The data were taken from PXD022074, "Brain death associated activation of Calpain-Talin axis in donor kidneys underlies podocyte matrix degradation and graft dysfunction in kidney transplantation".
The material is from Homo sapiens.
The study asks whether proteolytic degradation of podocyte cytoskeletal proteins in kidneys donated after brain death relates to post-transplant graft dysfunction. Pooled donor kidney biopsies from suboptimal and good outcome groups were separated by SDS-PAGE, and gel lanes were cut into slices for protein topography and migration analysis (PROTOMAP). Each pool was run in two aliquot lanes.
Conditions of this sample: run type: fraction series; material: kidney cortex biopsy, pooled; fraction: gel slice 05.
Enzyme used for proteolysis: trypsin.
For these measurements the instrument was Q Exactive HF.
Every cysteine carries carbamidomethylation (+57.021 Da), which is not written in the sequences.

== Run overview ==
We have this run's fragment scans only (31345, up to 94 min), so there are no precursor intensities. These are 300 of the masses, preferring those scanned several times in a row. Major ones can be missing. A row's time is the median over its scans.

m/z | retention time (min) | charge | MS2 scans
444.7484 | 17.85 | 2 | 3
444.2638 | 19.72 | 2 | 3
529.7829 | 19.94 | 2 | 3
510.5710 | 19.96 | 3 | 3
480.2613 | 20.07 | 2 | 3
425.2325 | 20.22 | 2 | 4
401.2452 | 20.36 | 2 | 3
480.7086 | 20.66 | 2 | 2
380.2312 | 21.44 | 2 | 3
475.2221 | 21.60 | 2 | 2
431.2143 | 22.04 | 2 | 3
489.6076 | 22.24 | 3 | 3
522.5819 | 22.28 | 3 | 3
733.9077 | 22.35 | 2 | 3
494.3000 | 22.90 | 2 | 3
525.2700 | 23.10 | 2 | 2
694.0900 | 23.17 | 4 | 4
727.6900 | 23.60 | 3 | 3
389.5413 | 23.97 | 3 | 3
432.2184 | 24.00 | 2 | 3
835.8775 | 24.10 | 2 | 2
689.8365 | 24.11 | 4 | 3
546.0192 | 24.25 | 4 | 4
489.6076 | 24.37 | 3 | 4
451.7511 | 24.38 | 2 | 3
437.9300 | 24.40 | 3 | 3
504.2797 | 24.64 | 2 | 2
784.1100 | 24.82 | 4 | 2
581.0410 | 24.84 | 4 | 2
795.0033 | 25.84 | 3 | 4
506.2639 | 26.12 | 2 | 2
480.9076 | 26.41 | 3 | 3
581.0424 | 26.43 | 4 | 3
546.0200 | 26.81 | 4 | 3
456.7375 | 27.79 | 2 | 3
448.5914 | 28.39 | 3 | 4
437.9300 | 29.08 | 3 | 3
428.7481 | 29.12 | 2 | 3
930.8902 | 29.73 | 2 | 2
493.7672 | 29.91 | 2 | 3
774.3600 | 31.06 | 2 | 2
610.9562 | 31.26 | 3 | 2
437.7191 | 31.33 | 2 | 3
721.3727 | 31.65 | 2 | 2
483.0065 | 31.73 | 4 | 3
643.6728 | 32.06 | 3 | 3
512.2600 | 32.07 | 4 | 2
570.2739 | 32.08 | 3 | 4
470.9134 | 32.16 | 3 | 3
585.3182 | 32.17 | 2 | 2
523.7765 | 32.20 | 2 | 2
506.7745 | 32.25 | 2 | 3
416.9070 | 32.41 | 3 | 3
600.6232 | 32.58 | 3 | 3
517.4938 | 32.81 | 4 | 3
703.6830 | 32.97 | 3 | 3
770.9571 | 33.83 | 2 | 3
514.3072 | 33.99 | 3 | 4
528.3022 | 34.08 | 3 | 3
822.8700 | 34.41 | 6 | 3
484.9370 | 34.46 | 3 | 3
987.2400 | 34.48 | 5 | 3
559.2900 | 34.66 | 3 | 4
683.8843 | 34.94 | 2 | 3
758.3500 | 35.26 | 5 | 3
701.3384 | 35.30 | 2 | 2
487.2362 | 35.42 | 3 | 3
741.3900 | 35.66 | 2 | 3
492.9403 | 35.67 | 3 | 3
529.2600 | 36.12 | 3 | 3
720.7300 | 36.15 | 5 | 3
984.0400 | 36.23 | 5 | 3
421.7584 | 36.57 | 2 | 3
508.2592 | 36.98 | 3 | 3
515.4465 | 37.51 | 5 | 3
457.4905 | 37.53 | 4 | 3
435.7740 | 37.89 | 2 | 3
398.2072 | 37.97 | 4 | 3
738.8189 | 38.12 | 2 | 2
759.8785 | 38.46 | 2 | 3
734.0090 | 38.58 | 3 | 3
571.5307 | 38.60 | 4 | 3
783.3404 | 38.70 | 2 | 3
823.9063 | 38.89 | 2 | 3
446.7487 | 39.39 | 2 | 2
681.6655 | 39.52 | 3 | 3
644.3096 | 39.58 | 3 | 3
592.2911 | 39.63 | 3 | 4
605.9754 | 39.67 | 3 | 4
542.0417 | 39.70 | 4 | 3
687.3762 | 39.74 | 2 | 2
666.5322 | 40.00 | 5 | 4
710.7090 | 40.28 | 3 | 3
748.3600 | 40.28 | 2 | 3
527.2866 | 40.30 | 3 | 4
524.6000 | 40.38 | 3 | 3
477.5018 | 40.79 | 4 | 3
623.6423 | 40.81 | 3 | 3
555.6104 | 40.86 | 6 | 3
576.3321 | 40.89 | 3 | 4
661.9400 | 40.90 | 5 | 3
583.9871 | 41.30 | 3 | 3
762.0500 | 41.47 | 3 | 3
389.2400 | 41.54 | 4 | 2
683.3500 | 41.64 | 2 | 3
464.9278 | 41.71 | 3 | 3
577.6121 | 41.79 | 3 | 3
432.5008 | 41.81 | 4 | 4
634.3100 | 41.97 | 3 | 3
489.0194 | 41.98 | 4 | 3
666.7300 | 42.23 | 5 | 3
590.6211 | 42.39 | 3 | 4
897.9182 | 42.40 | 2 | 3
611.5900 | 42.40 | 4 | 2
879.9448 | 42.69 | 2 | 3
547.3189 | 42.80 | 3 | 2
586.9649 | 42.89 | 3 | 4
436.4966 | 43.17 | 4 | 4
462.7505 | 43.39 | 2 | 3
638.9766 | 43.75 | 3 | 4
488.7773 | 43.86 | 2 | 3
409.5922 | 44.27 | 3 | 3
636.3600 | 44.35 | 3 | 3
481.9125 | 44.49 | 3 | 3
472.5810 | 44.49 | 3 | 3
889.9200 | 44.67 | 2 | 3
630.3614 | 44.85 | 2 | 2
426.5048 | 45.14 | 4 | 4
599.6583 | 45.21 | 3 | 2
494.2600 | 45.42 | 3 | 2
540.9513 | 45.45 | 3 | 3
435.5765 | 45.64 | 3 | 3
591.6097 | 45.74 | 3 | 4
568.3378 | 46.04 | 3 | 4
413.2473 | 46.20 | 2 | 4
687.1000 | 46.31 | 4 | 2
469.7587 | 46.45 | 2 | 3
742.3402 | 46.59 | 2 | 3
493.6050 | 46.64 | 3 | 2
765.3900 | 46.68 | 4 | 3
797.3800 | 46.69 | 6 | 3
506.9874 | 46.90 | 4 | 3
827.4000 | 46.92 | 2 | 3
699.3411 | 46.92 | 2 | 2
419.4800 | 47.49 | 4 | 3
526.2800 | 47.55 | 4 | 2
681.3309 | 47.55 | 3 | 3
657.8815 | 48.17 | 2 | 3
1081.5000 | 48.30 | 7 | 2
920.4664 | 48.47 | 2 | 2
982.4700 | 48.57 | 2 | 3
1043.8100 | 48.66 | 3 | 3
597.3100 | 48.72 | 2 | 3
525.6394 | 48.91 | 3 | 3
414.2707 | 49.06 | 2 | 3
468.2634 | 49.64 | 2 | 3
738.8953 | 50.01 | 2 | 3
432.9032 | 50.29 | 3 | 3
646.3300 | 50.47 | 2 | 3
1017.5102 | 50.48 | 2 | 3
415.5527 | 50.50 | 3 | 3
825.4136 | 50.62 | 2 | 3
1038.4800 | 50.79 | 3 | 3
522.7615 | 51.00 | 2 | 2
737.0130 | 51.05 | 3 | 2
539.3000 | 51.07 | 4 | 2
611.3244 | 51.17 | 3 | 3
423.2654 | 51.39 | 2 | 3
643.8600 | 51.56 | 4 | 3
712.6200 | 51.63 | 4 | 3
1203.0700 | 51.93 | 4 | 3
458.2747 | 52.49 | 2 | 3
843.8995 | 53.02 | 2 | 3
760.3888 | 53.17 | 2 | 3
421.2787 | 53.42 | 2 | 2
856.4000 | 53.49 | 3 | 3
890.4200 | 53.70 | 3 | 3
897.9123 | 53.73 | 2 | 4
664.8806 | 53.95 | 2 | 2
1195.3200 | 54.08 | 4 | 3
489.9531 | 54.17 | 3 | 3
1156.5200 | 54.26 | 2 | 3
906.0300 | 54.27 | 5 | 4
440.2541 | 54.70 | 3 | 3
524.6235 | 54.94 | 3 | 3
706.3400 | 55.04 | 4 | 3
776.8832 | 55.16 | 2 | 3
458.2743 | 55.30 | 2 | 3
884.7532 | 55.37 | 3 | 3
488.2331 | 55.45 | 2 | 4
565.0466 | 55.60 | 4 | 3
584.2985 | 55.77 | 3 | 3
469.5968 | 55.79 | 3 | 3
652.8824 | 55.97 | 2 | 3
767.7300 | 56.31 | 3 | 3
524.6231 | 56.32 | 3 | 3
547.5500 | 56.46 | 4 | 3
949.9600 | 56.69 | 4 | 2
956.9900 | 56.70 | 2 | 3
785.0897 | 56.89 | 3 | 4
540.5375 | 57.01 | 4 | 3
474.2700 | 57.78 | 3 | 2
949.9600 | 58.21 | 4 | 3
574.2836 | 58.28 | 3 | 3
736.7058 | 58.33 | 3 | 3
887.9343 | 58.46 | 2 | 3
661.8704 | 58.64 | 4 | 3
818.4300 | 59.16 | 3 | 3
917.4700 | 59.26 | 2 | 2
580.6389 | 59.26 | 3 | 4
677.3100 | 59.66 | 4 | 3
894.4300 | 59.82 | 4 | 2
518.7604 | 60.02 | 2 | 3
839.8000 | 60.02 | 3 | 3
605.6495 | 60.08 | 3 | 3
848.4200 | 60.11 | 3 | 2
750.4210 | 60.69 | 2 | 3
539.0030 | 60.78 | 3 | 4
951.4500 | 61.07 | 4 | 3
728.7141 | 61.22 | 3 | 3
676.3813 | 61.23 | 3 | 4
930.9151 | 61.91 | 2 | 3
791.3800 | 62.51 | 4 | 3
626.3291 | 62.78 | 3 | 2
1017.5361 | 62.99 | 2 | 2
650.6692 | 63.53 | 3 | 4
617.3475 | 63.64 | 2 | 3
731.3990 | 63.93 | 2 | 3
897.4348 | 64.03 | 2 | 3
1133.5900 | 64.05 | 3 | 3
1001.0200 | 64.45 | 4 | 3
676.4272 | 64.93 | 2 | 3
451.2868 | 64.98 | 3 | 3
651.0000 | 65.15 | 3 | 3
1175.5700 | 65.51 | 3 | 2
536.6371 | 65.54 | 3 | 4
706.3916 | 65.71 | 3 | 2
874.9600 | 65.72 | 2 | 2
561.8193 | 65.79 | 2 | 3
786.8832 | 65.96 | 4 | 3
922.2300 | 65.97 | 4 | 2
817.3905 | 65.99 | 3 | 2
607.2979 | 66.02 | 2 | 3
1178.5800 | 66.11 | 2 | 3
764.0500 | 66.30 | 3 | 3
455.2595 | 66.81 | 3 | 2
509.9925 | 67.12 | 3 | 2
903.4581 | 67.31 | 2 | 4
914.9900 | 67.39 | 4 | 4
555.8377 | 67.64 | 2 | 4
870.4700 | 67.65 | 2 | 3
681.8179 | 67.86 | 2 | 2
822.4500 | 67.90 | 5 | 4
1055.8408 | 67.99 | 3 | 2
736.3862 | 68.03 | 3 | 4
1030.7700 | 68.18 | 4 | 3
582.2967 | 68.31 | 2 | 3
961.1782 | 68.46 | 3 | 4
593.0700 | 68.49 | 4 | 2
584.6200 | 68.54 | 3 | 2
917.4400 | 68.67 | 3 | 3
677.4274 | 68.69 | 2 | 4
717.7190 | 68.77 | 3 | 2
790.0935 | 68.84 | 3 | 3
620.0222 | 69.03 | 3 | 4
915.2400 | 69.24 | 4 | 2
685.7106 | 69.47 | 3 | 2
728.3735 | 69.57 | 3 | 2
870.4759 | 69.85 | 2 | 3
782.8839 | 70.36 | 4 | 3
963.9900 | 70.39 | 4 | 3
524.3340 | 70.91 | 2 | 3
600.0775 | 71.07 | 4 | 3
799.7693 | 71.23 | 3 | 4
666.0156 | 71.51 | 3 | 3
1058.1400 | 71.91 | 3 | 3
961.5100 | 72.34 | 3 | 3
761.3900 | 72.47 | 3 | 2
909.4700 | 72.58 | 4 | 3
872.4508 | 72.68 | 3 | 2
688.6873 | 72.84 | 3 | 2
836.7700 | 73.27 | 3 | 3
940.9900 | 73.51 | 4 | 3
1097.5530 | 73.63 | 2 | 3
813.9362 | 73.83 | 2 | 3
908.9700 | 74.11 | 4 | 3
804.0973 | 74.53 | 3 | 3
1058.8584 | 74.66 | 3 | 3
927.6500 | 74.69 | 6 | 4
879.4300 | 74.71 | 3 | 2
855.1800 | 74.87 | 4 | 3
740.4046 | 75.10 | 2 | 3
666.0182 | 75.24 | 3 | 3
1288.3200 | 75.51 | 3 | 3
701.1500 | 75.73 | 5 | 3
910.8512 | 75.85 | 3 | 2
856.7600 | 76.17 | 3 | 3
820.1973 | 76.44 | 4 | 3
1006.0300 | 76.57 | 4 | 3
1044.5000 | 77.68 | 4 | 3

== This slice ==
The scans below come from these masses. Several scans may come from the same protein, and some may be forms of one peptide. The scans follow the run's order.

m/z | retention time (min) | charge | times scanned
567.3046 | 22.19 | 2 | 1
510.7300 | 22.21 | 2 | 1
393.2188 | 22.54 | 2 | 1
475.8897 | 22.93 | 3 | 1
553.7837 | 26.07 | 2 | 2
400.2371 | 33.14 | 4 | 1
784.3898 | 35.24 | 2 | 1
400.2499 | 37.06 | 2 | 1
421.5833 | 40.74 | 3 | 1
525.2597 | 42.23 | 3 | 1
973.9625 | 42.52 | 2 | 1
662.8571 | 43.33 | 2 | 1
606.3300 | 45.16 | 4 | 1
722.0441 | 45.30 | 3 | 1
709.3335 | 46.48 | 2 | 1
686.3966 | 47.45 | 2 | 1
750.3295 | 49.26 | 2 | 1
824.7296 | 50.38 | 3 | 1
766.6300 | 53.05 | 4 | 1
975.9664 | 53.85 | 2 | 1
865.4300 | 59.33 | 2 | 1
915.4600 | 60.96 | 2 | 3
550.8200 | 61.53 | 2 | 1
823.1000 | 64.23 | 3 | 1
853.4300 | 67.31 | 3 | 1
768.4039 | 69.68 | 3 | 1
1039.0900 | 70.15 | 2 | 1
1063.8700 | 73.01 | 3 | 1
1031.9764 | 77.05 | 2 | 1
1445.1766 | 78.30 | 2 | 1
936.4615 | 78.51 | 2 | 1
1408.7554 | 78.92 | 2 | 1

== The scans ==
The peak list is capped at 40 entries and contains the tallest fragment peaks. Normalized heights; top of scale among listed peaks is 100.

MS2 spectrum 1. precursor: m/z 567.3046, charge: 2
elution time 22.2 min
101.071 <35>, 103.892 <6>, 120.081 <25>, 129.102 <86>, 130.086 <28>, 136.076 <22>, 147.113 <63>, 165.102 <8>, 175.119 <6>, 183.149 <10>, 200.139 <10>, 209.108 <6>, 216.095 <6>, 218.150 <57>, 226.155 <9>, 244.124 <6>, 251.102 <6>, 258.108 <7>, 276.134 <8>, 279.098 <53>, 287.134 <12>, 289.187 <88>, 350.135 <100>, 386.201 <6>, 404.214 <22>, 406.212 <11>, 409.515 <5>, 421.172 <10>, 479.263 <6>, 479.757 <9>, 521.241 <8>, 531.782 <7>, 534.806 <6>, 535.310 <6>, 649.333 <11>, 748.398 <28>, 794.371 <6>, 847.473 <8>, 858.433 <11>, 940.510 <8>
Peak identities:
y_1 +K 147.113
y_3 +CV 406.212
y_4 +D 521.241
y_5 +K 649.333
y_6 +V 748.398
y_7 +V 847.473
y_9++ +SQ 531.782
b_3 +ASQ 287.134
b_4 +V 386.201
y_1-H2O 129.102
y_1-NH3 130.086
y_8-H2O++ 479.263
y_8-NH3++ 479.757
immonium Q 101.071
Possible peptides:
  ASQVVKDCVK - very strong
Source protein: Protein unc-13 homolog B (UNC13B, O14795) (or a close relative)

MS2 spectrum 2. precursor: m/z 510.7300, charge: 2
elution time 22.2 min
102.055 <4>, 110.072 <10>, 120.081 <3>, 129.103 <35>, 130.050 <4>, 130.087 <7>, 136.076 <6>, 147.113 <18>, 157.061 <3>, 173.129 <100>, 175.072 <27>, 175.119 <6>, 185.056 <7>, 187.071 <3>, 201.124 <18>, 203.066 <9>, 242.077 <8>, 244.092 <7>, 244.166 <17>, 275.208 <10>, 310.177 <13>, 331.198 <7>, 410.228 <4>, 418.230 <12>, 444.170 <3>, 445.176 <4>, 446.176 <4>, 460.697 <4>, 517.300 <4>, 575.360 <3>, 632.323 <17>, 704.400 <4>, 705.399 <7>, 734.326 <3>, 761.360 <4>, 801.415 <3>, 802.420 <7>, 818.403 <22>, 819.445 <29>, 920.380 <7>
Peak identities:
y_1 +K 147.113
y_2 +P 244.166
y_3 +S 331.198
y_4 +S 418.230
y_5 +V 517.300
y_6 +D 632.323
y_7 +E 761.360
b_2 +DS 203.066
y_1-H2O 129.103
y_1-NH3 130.087
b_2-H2O 185.056
b_3-H2O 242.077
a_2 175.072
immonium E 102.055
Possible peptides:
  DSGEDVSSPK - very strong
Source protein: von Willebrand factor A domain-containing protein 8 (VWA8, A3KMH1)

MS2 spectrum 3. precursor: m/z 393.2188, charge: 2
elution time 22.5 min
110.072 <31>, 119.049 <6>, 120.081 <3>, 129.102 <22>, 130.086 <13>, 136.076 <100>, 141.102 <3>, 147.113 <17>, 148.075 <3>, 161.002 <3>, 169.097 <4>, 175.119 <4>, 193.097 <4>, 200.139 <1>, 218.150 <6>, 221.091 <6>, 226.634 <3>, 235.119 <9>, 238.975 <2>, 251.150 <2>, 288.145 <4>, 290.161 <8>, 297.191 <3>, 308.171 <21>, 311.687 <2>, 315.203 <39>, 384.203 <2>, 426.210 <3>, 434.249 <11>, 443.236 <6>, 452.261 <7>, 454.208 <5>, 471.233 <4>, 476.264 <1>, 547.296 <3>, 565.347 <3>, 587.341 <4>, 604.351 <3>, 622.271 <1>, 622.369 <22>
Peak identities:
y_1 +K 147.113
y_2 +A 218.150
y_3 +P 315.203
y_4 +H 452.261
y_4++ 226.634
y_5 +I 565.347
y_6 +G 622.369
y_6++ 311.687
b_2 +YG 221.091
b_4 +IH 471.233
y_1-H2O 129.102
y_1-NH3 130.086
y_2-H2O 200.139
y_3-H2O 297.191
y_4-H2O 434.249
a_2 193.097
PA-CO internal 141.102
PA internal 169.097
HP internal 235.119
IH internal 251.150
GIH internal 308.171
immonium H 110.072
immonium Y 136.076
Possible peptides:
  YGIHPAK - very strong
Source protein: von Willebrand factor A domain-containing protein 8 (VWA8, A3KMH1)

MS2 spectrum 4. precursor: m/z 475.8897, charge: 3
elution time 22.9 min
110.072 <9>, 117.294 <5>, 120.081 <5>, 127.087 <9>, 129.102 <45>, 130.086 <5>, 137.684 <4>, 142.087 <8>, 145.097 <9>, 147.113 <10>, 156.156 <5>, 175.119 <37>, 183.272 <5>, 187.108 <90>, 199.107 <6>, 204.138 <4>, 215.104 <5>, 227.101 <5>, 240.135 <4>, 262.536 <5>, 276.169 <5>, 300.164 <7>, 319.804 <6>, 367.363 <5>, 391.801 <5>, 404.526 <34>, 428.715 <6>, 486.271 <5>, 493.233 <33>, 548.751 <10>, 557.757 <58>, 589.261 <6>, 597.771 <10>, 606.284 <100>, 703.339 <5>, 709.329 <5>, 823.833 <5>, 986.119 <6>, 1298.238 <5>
Peak identities:
y_1 +R 175.119
y_4++ +HMR 300.164
y_6++ +QE 428.715
y_7++ +E 493.233
y_8++ +E 557.757
y_9++ +P 606.284
y_9+++ 404.526
b_2 +DV 215.104
y_8-H2O++ 548.751
y_9-NH3++ 597.771
a_2 187.108
PE-CO internal 199.107
PE internal 227.101
immonium H 110.072
Possible peptides:
  DVPEEQEHMRR - very strong
Source protein: 1-acyl-sn-glycerol-3-phosphate acyltransferase epsilon (AGPAT5, Q9NUQ2)

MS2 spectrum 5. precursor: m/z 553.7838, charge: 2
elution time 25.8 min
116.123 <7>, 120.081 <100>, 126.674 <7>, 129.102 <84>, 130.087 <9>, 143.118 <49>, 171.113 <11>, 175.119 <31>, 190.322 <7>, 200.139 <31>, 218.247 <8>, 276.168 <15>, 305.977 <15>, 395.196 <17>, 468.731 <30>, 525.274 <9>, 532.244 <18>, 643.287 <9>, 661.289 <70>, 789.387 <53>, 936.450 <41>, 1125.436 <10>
Peak identities:
y_1 +R 175.119
y_4 +NNE 532.244
y_5 +E 661.289
y_6 +K 789.387
y_6++ 395.196
y_7 +F 936.450
y_7++ 468.731
y_8++ +L 525.274
b_2 +GL 171.113
y_5-H2O 643.287
a_2 143.118
FK internal 276.168
immonium F 120.081
Possible peptides:
  GLFKENNER - very strong
Source protein: Integrin alpha-2 (ITGA2, P17301)

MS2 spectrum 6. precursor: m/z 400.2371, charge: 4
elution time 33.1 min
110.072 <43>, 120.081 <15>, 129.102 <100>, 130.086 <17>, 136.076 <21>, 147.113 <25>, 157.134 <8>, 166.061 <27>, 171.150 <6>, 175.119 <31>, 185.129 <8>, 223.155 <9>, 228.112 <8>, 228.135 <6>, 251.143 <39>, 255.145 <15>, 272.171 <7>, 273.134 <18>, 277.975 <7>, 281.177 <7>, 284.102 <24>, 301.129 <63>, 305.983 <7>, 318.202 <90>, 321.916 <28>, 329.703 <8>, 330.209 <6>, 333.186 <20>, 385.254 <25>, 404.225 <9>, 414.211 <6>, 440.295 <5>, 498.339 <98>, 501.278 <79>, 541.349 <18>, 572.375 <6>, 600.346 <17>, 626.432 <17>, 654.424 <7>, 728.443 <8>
Peak identities:
y_1 +R 175.119
y_3 +GT 333.186
y_4 +A 404.225
y_5 +P 501.278
y_5++ 251.143
y_6 +V 600.346
y_7 +K 728.443
y_8+++ +I 281.177
b_2 +IA 185.129
a_2 157.134
Possible peptides:
  IADKEVTIKVPAGTR - very strong
Source protein: von Willebrand factor A domain-containing protein 8 (VWA8, A3KMH1)

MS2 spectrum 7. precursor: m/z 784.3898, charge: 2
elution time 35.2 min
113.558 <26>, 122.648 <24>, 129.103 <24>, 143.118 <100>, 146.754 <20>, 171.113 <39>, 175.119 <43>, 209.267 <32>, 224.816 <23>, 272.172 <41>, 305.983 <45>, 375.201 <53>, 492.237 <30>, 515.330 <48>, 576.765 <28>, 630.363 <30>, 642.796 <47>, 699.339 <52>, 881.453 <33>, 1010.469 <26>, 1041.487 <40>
Peak identities:
y_1 +R 175.119
y_4 +NIL 515.330
y_5 +D 630.363
y_7 +NH 881.453
y_8 +C 1041.487
y_10++ +DQ 642.796
y_11++ +I 699.339
b_2 +AV 171.113
y_6-H2O++ 375.201
y_9-NH3++ 576.765
a_2 143.118
Possible peptides:
  AVIDQCNHDNILR - very strong
Source protein: Integrin alpha-2 (ITGA2, P17301)

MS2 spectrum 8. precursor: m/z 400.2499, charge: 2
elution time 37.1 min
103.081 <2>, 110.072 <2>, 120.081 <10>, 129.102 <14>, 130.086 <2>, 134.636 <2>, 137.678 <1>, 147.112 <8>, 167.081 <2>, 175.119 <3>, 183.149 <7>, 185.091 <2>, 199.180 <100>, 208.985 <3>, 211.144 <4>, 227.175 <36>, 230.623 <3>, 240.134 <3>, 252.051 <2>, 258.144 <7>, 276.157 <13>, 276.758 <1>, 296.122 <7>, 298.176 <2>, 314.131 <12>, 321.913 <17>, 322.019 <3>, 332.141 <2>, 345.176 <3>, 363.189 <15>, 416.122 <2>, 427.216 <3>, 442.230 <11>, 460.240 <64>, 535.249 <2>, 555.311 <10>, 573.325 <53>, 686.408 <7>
Peak identities:
y_1 +K 147.112
y_2 +E 276.157
y_3 +S 363.189
y_4 +P 460.240
y_4++ 230.623
y_5 +L 573.325
y_6 +I 686.408
b_2 +LI 227.175
y_1-H2O 129.102
y_1-NH3 130.086
y_2-H2O 258.144
y_3-H2O 345.176
y_4-H2O 442.230
y_5-H2O 555.311
a_2 199.180
PS-H2O internal 167.081
LP-CO internal 183.149
PS internal 185.091
LP internal 211.144
LPS internal 298.176
LPSE internal 427.216
Possible peptides:
  LILPSEK - weak
  ILLPSEK - weak
Leucine and isoleucine cannot be told apart here.
Source protein: von Willebrand factor A domain-containing protein 8 (VWA8, A3KMH1) (or a close relative)

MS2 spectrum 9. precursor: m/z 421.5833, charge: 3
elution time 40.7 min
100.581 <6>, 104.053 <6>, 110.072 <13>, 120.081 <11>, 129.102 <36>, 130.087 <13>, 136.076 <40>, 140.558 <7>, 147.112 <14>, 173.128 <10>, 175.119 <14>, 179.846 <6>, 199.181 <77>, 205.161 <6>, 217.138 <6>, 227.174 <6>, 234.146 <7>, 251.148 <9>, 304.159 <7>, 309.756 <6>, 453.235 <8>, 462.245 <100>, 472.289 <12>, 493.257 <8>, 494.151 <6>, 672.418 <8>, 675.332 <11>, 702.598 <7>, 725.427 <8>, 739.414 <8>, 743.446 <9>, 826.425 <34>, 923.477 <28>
Peak identities:
y_1 +K 147.112
y_2 +S 234.146
y_7 826.425
y_8 +P 923.477
y_8++ 462.245
b_2 +LI 227.174
y_1-H2O 129.102
y_1-NH3 130.087
y_8-H2O++ 453.235
a_2 199.181
immonium F 120.081
Possible peptides:
  LILPSEKFTSK - very strong
Source protein: von Willebrand factor A domain-containing protein 8 (VWA8, A3KMH1)

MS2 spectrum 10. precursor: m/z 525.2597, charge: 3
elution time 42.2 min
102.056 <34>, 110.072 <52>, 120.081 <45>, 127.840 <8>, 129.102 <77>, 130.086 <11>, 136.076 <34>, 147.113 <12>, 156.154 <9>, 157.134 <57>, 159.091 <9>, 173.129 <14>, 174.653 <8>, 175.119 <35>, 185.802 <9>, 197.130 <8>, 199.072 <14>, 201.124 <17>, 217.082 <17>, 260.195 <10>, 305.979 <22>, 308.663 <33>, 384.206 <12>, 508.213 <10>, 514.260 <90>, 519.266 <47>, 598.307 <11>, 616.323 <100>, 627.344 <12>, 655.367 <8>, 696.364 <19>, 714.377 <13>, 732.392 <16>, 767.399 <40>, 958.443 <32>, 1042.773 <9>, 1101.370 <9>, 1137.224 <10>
Peak identities:
y_1 +R 175.119
y_4 +SWA 519.266
y_5 +P 616.323
y_5++ 308.663
b_4 514.260
b_5 +I 627.344
b_6 +S 714.377
b_8 +ED 958.443
y_5-H2O 598.307
b_6-H2O 696.364
IS-CO internal 173.129
SE-H2O internal 199.072
IS internal 201.124
SE internal 217.082
immonium E 102.056
immonium W 159.091
Possible peptides:
  RLEDISEDPSWAR - very strong
Source protein: Sodium/glucose cotransporter 2 (SLC5A2, P31639)

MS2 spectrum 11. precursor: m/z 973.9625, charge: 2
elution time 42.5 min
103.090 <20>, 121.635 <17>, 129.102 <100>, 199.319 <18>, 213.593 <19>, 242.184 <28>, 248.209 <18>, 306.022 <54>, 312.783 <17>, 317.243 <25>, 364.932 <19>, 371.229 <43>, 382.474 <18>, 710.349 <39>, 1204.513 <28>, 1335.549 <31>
Peak identities:
y_6 710.349
y_10 1204.513
y_11 +M 1335.549
b_2 +LK 242.184
b_3 +E 371.229
Possible peptides:
  LKEIQMSEYDAATYER - strong
Source protein: von Willebrand factor A domain-containing protein 8 (VWA8, A3KMH1)

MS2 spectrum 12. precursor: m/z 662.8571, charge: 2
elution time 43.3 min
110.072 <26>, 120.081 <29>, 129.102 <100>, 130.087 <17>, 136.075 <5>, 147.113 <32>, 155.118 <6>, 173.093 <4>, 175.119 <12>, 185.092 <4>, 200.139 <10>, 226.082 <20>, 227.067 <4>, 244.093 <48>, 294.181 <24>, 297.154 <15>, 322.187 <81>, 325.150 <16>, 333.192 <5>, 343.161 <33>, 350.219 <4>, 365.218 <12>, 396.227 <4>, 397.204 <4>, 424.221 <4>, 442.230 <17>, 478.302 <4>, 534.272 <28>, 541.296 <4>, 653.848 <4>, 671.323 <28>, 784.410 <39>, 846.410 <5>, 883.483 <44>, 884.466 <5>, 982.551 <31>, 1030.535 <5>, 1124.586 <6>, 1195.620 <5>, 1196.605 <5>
Peak identities:
y_1 +R 175.119
y_2 +F 322.187
y_4 +PD 534.272
y_5 +H 671.323
y_6 +I 784.410
y_7 +V 883.483
y_8 +V 982.551
b_2 +EN 244.093
b_3 +V 343.161
b_4 +V 442.230
b_5 +V 541.296
b_7++ +IH 396.227
b_2-H2O 226.082
b_2-NH3 227.067
b_3-H2O 325.150
b_4-H2O 424.221
precursor-H2O++ 653.848
VIH internal 350.219
immonium H 110.072
immonium F 120.081
Possible peptides:
  ENVVVIHPDFR - very strong
Source protein: von Willebrand factor A domain-containing protein 8 (VWA8, A3KMH1)

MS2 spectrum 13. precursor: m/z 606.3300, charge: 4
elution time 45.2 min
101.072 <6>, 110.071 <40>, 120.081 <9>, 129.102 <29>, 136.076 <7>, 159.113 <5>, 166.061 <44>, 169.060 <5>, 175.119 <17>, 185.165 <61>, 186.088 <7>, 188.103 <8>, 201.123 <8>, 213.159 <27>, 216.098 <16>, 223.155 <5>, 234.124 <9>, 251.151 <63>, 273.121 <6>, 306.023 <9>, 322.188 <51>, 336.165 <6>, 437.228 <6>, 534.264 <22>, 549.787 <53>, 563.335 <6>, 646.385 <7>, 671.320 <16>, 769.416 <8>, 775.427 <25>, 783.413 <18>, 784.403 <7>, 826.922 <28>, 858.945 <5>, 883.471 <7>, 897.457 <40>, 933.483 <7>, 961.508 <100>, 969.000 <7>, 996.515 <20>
Peak identities:
y_1 +R 175.119
y_2 +F 322.188
y_4 +PD 534.264
y_5 +H 671.320
y_5++ 336.165
y_6 +I 784.403
y_7 +V 883.471
y_14++ 826.922
y_16++ +NV 933.483
y_17++ +A 969.000
b_2 +IV 213.159
b_8 769.416
a_2 185.165
immonium H 110.071
immonium F 120.081
Possible peptides:
  IVANSANVN(+0.98)GRENVVVIHPDFR picked at isotope +1 - weak
  IVANSANVNGREN(+0.98)VVVIHPDFR picked at isotope +1 - very weak
Source protein: von Willebrand factor A domain-containing protein 8 (VWA8, A3KMH1)

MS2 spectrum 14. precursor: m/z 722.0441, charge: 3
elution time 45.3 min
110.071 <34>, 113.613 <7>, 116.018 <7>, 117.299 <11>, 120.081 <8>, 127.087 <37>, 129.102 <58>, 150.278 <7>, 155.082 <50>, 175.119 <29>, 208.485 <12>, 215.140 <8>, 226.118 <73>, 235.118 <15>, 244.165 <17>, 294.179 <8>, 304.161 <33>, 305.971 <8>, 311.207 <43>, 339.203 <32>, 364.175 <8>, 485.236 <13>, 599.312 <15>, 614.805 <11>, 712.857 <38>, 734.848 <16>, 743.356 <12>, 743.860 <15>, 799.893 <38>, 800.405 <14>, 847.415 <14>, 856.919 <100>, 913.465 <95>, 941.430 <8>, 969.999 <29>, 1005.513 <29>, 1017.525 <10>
Peak identities:
y_1 +R 175.119
y_2 +E 304.161
y_9++ 614.805
y_11++ +QE 743.356
y_12++ +I 799.893
y_13++ +N 856.919
y_14++ +I 913.465
y_15++ +L 969.999
y_16++ +A 1005.513
b_2 +GP 155.082
b_3 +A 226.118
b_4 +L 339.203
y_11-NH3++ 734.848
a_2 127.087
a_4 311.207
NIQE internal 485.236
immonium H 110.071
y_11++ isotope 743.860
Possible peptides:
  GPALINIQEYPIERHEER - very strong
Source protein: von Willebrand factor A domain-containing protein 8 (VWA8, A3KMH1)

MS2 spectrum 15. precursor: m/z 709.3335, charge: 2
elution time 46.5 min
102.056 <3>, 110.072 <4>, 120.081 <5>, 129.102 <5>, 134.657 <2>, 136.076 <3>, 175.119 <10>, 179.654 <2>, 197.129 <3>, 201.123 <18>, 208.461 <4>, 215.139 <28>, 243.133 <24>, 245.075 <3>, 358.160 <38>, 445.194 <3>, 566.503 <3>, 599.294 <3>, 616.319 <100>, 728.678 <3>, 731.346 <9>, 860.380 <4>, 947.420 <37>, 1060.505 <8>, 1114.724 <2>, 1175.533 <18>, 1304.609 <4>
Relative to scan 10, the neutral mass is about 156.10 Da lighter. The peaks in common include scan 10's y_1 and y_5. Shifted by that mass: that scan's b_4 to 358.160 (b_3 here).
Peak identities:
y_1 +R 175.119
y_5 616.319
y_6 +D 731.346
y_7 +E 860.380
y_8 +S 947.420
y_9 +I 1060.505
y_10 +D 1175.533
b_2 +LE 243.133
b_3 +D 358.160
y_5-NH3 599.294
a_2 215.139
IS internal 201.123
ED internal 245.075
EDIS internal 445.194
immonium E 102.056
Possible peptides:
  LEDISEDPSWAR - very strong
Source protein: Sodium/glucose cotransporter 2 (SLC5A2, P31639)

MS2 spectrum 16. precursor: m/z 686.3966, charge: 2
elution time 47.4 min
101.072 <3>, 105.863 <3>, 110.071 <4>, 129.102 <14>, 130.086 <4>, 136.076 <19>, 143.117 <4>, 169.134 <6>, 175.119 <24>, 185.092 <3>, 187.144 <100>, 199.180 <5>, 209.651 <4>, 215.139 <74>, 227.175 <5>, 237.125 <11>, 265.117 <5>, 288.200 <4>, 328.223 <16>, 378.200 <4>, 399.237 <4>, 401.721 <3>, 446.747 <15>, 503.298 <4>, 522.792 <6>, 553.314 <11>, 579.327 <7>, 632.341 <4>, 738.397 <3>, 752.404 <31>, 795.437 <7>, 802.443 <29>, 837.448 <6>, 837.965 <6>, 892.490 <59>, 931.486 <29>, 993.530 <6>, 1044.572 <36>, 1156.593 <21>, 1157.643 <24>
Peak identities:
y_1 +R 175.119
y_4 +KAE 503.298
y_5 +E 632.341
y_7 +GL 802.443
y_7++ 401.721
y_8 +E 931.486
y_9 +L 1044.572
y_9++ 522.792
y_10 +I 1157.643
y_10++ 579.327
b_2 +TL 215.139
b_3 +I 328.223
a_2 187.144
LI-CO internal 199.180
LI internal 227.175
Possible peptides:
  TLILEGLEKAER - very strong
Source protein: von Willebrand factor A domain-containing protein 8 (VWA8, A3KMH1)

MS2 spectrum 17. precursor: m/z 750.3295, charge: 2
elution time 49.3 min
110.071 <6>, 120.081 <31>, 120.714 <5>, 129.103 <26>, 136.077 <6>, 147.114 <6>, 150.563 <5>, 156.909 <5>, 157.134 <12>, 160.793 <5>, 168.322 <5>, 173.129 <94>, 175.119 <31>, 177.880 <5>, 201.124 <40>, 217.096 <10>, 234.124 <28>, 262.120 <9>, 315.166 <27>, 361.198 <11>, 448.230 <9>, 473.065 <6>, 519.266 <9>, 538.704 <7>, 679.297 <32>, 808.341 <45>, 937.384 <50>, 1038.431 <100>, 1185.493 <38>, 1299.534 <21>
Peak identities:
y_1 +R 175.119
y_2 +W 361.198
y_3 +S 448.230
y_4 +A 519.266
y_5 +C 679.297
y_6 +E 808.341
y_7 +E 937.384
y_8 +T 1038.431
y_9 +F 1185.493
y_10 +N 1299.534
b_2 +SL 201.124
b_3 +N 315.166
a_2 173.129
NF-CO internal 234.124
NF internal 262.120
immonium F 120.081
Possible peptides:
  SLNFTEECASWR - very strong
Source protein: von Willebrand factor A domain-containing protein 8 (VWA8, A3KMH1)

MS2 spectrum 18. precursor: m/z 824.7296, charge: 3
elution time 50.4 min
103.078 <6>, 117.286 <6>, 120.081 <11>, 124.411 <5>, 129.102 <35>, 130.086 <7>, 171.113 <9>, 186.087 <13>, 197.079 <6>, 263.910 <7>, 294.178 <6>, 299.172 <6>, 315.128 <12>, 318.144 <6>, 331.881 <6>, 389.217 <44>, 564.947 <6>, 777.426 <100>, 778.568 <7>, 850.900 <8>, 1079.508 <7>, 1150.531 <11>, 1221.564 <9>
Peak identities:
y_2 +FK 294.178
y_6 777.426
y_6++ 389.217
y_14++ 850.900
b_2 +IG 171.113
y_1-H2O 129.102
y_1-NH3 130.086
QVA internal 299.172
immonium F 120.081
Possible peptides:
  IGTDGTQVAM(+15.99)VQFTDDPRTEFK - weak
Source protein: Collagen alpha-1(XIV) chain (COL14A1, Q05707), if the peptide is right

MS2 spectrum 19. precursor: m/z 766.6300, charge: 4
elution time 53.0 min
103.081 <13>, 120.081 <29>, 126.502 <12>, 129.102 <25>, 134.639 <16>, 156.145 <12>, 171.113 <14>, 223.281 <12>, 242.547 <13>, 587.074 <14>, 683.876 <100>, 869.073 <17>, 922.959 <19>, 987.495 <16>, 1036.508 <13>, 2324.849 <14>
Peak identities:
y_11++ 683.876
y_15++ 922.959
y_17++ +VQ 1036.508
b_2 +IG 171.113
y_1-H2O 129.102
immonium F 120.081
Possible peptides:
  IGTDGTQVAM(+15.99)VQFTDDPRTEFKLNAYK picked at isotope +2 - weak
  IGTDGTQVAM(+15.99)VQ(+0.98)FTDDPRTEFKLNAYK picked at isotope +1 - very weak
The 1 Da shift has two readings: isotope or deamidation.
Source protein: Collagen alpha-1(XIV) chain (COL14A1, Q05707), if the peptide is right

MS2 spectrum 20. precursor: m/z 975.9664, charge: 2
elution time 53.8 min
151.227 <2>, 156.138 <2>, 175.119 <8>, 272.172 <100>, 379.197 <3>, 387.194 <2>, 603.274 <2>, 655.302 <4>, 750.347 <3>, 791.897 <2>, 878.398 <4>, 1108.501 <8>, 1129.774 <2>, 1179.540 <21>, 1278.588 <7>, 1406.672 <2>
Peak identities:
y_1 +R 175.119
y_2 +P 272.172
y_5 +TDD 603.274
y_6 +F 750.347
y_7 +Q 878.398
y_9 +MV 1108.501
y_10 +A 1179.540
y_12 +QV 1406.672
b_4 387.194
b_7-H2O 655.302
Possible peptides:
  IGTDGTQVAMVQFTDDPR - very strong
Source protein: Collagen alpha-1(XIV) chain (COL14A1, Q05707)

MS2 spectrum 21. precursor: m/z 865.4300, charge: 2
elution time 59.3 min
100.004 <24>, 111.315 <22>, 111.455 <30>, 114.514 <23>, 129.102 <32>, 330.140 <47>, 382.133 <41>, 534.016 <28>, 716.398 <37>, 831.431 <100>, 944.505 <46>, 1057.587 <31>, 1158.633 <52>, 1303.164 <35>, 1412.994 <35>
Peak identities:
y_6 716.398
y_8 +LD 944.505
y_9 +L 1057.587
y_10 +T 1158.633
Possible peptides:
  (-17.03)-QSNCVTLLDTNQVVR - strong
Source protein: von Willebrand factor A domain-containing protein 8 (VWA8, A3KMH1)

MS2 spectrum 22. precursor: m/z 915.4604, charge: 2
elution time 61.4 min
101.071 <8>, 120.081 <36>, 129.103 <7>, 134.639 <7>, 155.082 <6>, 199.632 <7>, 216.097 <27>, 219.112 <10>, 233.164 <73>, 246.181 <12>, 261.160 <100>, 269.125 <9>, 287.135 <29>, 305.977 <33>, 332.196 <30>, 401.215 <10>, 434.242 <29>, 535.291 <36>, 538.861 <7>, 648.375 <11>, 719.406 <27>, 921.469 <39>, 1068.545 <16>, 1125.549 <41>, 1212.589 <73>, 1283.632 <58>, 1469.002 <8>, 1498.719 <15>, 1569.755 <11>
Peak identities:
y_2 +VK 246.181
y_4 +GM 434.242
y_5 +T 535.291
y_6 +L 648.375
y_7 +A 719.406
y_9 +SD 921.469
y_10 +F 1068.545
y_11 +G 1125.549
y_12 +S 1212.589
y_13 +A 1283.632
y_15 +SQ 1498.719
y_16 +A 1569.755
b_2 +IF 261.160
b_3 +A 332.196
y_1-H2O 129.103
b_4-H2O 401.215
a_2 233.164
SQ internal 216.097
FA internal 219.112
ASQ-H2O internal 269.125
ASQ internal 287.135
immonium Q 101.071
immonium F 120.081
Possible peptides:
  IFASQASGFSDALTGMVK - very strong
Source protein: Collagen alpha-1(XIV) chain (COL14A1, Q05707)

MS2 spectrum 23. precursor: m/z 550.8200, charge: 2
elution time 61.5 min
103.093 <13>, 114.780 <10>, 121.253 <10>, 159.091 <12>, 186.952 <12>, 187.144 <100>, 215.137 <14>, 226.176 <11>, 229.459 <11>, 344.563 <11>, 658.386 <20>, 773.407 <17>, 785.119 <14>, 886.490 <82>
Peak identities:
y_5 658.386
y_6 +D 773.407
y_7 +L 886.490
b_2 +TI 215.137
a_2 187.144
Possible peptides:
  TILDELIQR - strong
Source protein: UDP-glucuronosyltransferase 2B7 (UGT2B7, P16662)

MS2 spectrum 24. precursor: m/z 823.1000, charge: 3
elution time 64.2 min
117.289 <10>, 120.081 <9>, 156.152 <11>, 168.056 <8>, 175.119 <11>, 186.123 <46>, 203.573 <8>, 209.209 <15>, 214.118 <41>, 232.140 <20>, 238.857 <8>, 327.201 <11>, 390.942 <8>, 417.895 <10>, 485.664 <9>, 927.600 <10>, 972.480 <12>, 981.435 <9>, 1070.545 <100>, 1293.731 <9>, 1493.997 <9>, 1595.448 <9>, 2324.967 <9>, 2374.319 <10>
Peak identities:
y_1 +R 175.119
y_2 +G 232.140
y_16++ 972.480
y_18++ +PV 1070.545
b_2 +NV 214.118
b_3 +L 327.201
a_2 186.123
Possible peptides:
  NVLPVLNNLLENREMQLEDGR picked at isotope +1 - strong
Source protein: von Willebrand factor A domain-containing protein 8 (VWA8, A3KMH1)

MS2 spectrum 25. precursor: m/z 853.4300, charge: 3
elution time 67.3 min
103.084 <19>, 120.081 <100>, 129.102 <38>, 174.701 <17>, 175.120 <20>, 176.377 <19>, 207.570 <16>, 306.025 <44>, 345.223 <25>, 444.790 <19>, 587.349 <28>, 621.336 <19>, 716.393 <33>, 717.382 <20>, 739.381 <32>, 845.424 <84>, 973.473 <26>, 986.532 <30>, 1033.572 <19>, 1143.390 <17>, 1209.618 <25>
Peak identities: none made
Possible peptides: unassigned

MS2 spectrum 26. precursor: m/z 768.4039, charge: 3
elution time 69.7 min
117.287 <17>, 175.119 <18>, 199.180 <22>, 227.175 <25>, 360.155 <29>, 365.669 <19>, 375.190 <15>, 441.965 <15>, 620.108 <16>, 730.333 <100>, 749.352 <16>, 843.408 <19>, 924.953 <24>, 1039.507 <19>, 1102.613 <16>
Peak identities:
y_1 +R 175.119
y_3 +EA 375.190
y_6 +PEE 730.333
y_6++ 365.669
y_7 +I 843.408
y_15++ 924.953
b_2 +IL 227.175
a_2 199.180
PFD internal 360.155
Possible peptides:
  ILLDTRFELPFDIPEEEAR - strong
Source protein: Protein unc-13 homolog B (UNC13B, O14795)

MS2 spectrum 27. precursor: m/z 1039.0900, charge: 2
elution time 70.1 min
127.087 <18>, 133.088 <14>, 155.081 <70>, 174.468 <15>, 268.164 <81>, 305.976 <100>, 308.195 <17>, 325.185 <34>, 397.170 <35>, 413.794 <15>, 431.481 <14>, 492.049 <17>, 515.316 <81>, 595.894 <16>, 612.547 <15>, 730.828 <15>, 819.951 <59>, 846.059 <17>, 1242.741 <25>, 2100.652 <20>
Peak identities:
y_5 515.316
y_12 1242.741
y_16++ 819.951
b_2 +GP 155.081
b_3 +L 268.164
a_2 127.087
PPSD internal 397.170
Possible peptides:
  GPLIGPPSDPVTFAIVPTGIK picked at isotope +1 - strong
Source protein: Receptor-type tyrosine-protein phosphatase O (PTPRO, Q16827)

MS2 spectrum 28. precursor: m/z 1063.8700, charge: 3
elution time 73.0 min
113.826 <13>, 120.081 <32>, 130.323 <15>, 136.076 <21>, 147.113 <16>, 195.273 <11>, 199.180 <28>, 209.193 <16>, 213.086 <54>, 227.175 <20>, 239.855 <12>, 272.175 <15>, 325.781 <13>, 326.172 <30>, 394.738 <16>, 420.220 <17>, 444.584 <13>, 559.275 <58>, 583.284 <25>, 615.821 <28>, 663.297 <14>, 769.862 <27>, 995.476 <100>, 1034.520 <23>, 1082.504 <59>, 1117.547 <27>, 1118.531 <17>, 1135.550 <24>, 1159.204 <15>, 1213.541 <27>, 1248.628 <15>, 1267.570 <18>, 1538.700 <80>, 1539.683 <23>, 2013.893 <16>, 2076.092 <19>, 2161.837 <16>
Peak identities:
y_1 +K 147.113
y_3 +SW 420.220
y_4 +Y 583.284
y_8 995.476
y_9 +S 1082.504
y_10 +M 1213.541
y_13 +PDL 1538.700
y_13++ 769.862
b_2 +IL 227.175
b_9 1034.520
b_10 +T 1135.550
b_11 +I 1248.628
b_10-H2O 1117.547
b_10-NH3 1118.531
b_10-H2O++ 559.275
b_11-H2O++ 615.821
a_2 199.180
PD internal 213.086
PSEVYS internal 663.297
immonium F 120.081
immonium Y 136.076
Possible peptides:
  ILSDEKNYATIVVGFPDLMSPSEVYSWK picked at isotope +1 - strong
Source protein: von Willebrand factor A domain-containing protein 8 (VWA8, A3KMH1)

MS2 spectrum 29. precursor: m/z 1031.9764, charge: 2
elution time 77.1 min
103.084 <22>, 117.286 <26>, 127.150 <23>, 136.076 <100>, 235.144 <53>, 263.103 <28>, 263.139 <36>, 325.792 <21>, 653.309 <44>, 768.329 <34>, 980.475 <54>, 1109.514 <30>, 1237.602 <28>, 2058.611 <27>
Peak identities:
y_5 653.309
y_6 +D 768.329
y_8 +IV 980.475
y_9 +E 1109.514
y_10 +Q 1237.602
b_2 +VY 263.139
a_2 235.144
FD internal 263.103
immonium Y 136.076
Possible peptides:
  VYFDETAQEIVDEFAMR - strong
Source protein: Protein unc-13 homolog B (UNC13B, O14795)

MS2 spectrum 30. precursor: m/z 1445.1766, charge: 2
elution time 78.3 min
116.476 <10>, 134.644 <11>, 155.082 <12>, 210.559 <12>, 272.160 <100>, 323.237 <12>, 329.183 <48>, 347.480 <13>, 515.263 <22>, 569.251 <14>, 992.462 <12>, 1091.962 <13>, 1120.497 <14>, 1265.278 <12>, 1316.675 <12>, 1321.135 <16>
Peak identities:
y_3 +PGV 272.160
y_4 +G 329.183
y_5 +W 515.263
b_10 1120.497
b_18-H2O++ 992.462
GP internal 155.082
Possible peptides:
  APHPDQPEFTPVQDELEAMELWGPGV - weak
Source protein: Collagen alpha-1(XIV) chain (COL14A1, Q05707), if the peptide is right

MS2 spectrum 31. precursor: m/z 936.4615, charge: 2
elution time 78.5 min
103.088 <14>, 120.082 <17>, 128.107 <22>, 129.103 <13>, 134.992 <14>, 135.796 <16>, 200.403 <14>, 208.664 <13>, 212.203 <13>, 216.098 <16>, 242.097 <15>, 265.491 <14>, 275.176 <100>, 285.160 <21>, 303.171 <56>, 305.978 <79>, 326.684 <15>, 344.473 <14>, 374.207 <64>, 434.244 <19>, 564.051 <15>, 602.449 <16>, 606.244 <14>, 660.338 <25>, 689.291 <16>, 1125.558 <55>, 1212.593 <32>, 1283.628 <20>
Peak identities:
y_4 434.244
y_11 1125.558
y_12 +S 1212.593
y_13 +A 1283.628
b_2 +(+42.01)-IF 303.171
b_3 +A 374.207
b_6 +SQA 660.338
y_1-H2O 129.103
b_2-H2O 285.160
a_1 128.107
a_2 275.176
SQ internal 216.098
immonium F 120.082
Possible peptides:
  (+42.01)-IFASQASGFSDALTGMVK - weak
Source protein: Collagen alpha-1(XIV) chain (COL14A1, Q05707), if the peptide is right

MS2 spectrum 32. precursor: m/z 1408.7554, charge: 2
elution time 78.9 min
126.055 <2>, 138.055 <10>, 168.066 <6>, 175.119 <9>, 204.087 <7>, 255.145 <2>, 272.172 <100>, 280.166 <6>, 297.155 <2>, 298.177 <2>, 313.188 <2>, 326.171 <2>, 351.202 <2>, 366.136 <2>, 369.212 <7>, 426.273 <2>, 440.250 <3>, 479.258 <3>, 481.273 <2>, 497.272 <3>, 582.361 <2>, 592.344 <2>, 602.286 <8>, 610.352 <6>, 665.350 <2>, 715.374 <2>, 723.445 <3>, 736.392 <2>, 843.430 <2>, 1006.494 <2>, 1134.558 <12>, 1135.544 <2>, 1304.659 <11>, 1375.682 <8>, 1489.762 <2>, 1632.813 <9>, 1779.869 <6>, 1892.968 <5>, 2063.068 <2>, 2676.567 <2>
Peak identities:
y_1 +R 175.119
y_2 +P 272.172
y_5 +SQD 602.286
y_6 +L 715.374
y_7 +Q 843.430
y_8 +Y 1006.494
y_10 +GA 1134.558
y_12 +GL 1304.659
y_13 +A 1375.682
y_16 +GSL 1632.813
y_17 +F 1779.869
y_18 +L 1892.968
y_20 +GL 2063.068
y_2-NH3 255.145
b_4-H2O 297.155
b_8-H2O 665.350
b_9-H2O 736.392
PSL-H2O internal 280.166
PSL internal 298.177
LAAG internal 313.188
PSLA internal 369.212
PSLAA internal 440.250
PSLAAG internal 497.272
Possible peptides:
  AGSVPSLAAGLLFGSLAGLGAYQLSQDPR - strong
Source protein: Transmembrane protein 14C (TMEM14C, Q9P0S9)

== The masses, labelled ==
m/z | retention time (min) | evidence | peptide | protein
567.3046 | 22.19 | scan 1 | ASQVVKDCVK | UNC13B (or a close relative)
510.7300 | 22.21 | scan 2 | DSGEDVSSPK | VWA8
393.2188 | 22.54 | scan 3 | YGIHPAK | VWA8
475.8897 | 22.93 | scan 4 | DVPEEQEHMRR | AGPAT5
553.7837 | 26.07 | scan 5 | GLFKENNER | ITGA2
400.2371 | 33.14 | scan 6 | IADKEVTIKVPAGTR | VWA8
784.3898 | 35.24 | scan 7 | AVIDQCNHDNILR | ITGA2
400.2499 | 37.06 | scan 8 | LILPSEK (I or L uncertain) | VWA8 (or a close relative)
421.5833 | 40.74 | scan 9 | LILPSEKFTSK | VWA8
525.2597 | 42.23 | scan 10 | RLEDISEDPSWAR | SLC5A2
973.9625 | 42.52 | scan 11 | LKEIQMSEYDAATYER | VWA8
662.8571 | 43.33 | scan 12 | ENVVVIHPDFR | VWA8
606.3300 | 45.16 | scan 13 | IVANSANVN(+0.98)GRENVVVIHPDFR picked at isotope +1 (uncertain) | VWA8
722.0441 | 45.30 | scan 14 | GPALINIQEYPIERHEER | VWA8
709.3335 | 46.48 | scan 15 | LEDISEDPSWAR | SLC5A2
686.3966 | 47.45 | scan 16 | TLILEGLEKAER | VWA8
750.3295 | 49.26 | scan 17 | SLNFTEECASWR | VWA8
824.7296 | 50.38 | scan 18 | IGTDGTQVAM(+15.99)VQFTDDPRTEFK (uncertain) | COL14A1, if the peptide is right
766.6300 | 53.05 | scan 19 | IGTDGTQVAM(+15.99)VQFTDDPRTEFKLNAYK picked at isotope +2 (only a guess) | COL14A1, if the peptide is right
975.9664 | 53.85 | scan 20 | IGTDGTQVAMVQFTDDPR | COL14A1
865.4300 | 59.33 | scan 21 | (-17.03)-QSNCVTLLDTNQVVR | VWA8
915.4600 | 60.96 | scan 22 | IFASQASGFSDALTGMVK | COL14A1
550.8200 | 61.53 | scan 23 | TILDELIQR | UGT2B7
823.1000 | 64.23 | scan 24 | NVLPVLNNLLENREMQLEDGR picked at isotope +1 | VWA8
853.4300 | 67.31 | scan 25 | not assigned | -
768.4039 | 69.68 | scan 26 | ILLDTRFELPFDIPEEEAR | UNC13B
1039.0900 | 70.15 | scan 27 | GPLIGPPSDPVTFAIVPTGIK picked at isotope +1 | PTPRO
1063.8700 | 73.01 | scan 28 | ILSDEKNYATIVVGFPDLMSPSEVYSWK picked at isotope +1 | VWA8
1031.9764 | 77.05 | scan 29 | VYFDETAQEIVDEFAMR | UNC13B
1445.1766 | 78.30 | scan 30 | APHPDQPEFTPVQDELEAMELWGPGV (uncertain) | COL14A1, if the peptide is right
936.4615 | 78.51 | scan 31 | (+42.01)-IFASQASGFSDALTGMVK (only a guess) | COL14A1, if the peptide is right
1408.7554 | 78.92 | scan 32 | AGSVPSLAAGLLFGSLAGLGAYQLSQDPR | TMEM14C

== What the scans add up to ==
- Scans 1, 26 and 29: 3 peptides of Protein unc-13 homolog B (UNC13B, O14795). These scans cover residues 121-139, 776-792 and 916-925 of its 1591 residues. 1 of the peptides could also come from a close relative.
- Scans 2, 3, 6, 8, 9, 11, 12, 13, 14, 16, 17, 21, 24 and 28: 14 peptides of von Willebrand factor A domain-containing protein 8 (VWA8, A3KMH1). These scans cover residues 172-204, 396-410, 877-898, 1076-1105, 1205-1215, 1359-1386, 1413-1427, 1543-1552, 1627-1642 and 1837-1843 of its 1905 residues. 1 of the peptides could also come from a close relative.
- Scans 5 and 7: 2 peptides of Integrin alpha-2 (ITGA2, P17301). These scans cover residues 294-306 and 715-723 of its 1181 residues.
- Scans 10 and 15: 2 peptides of Sodium/glucose cotransporter 2 (SLC5A2, P31639). These scans cover residues 639-651 of its 672 residues.
- Scans 20 and 22: 2 peptides of Collagen alpha-1(XIV) chain (COL14A1, Q05707). These scans cover residues 899-916 and 1065-1082 of its 1796 residues. Scans 18, 19, 30 and 31 may belong here too.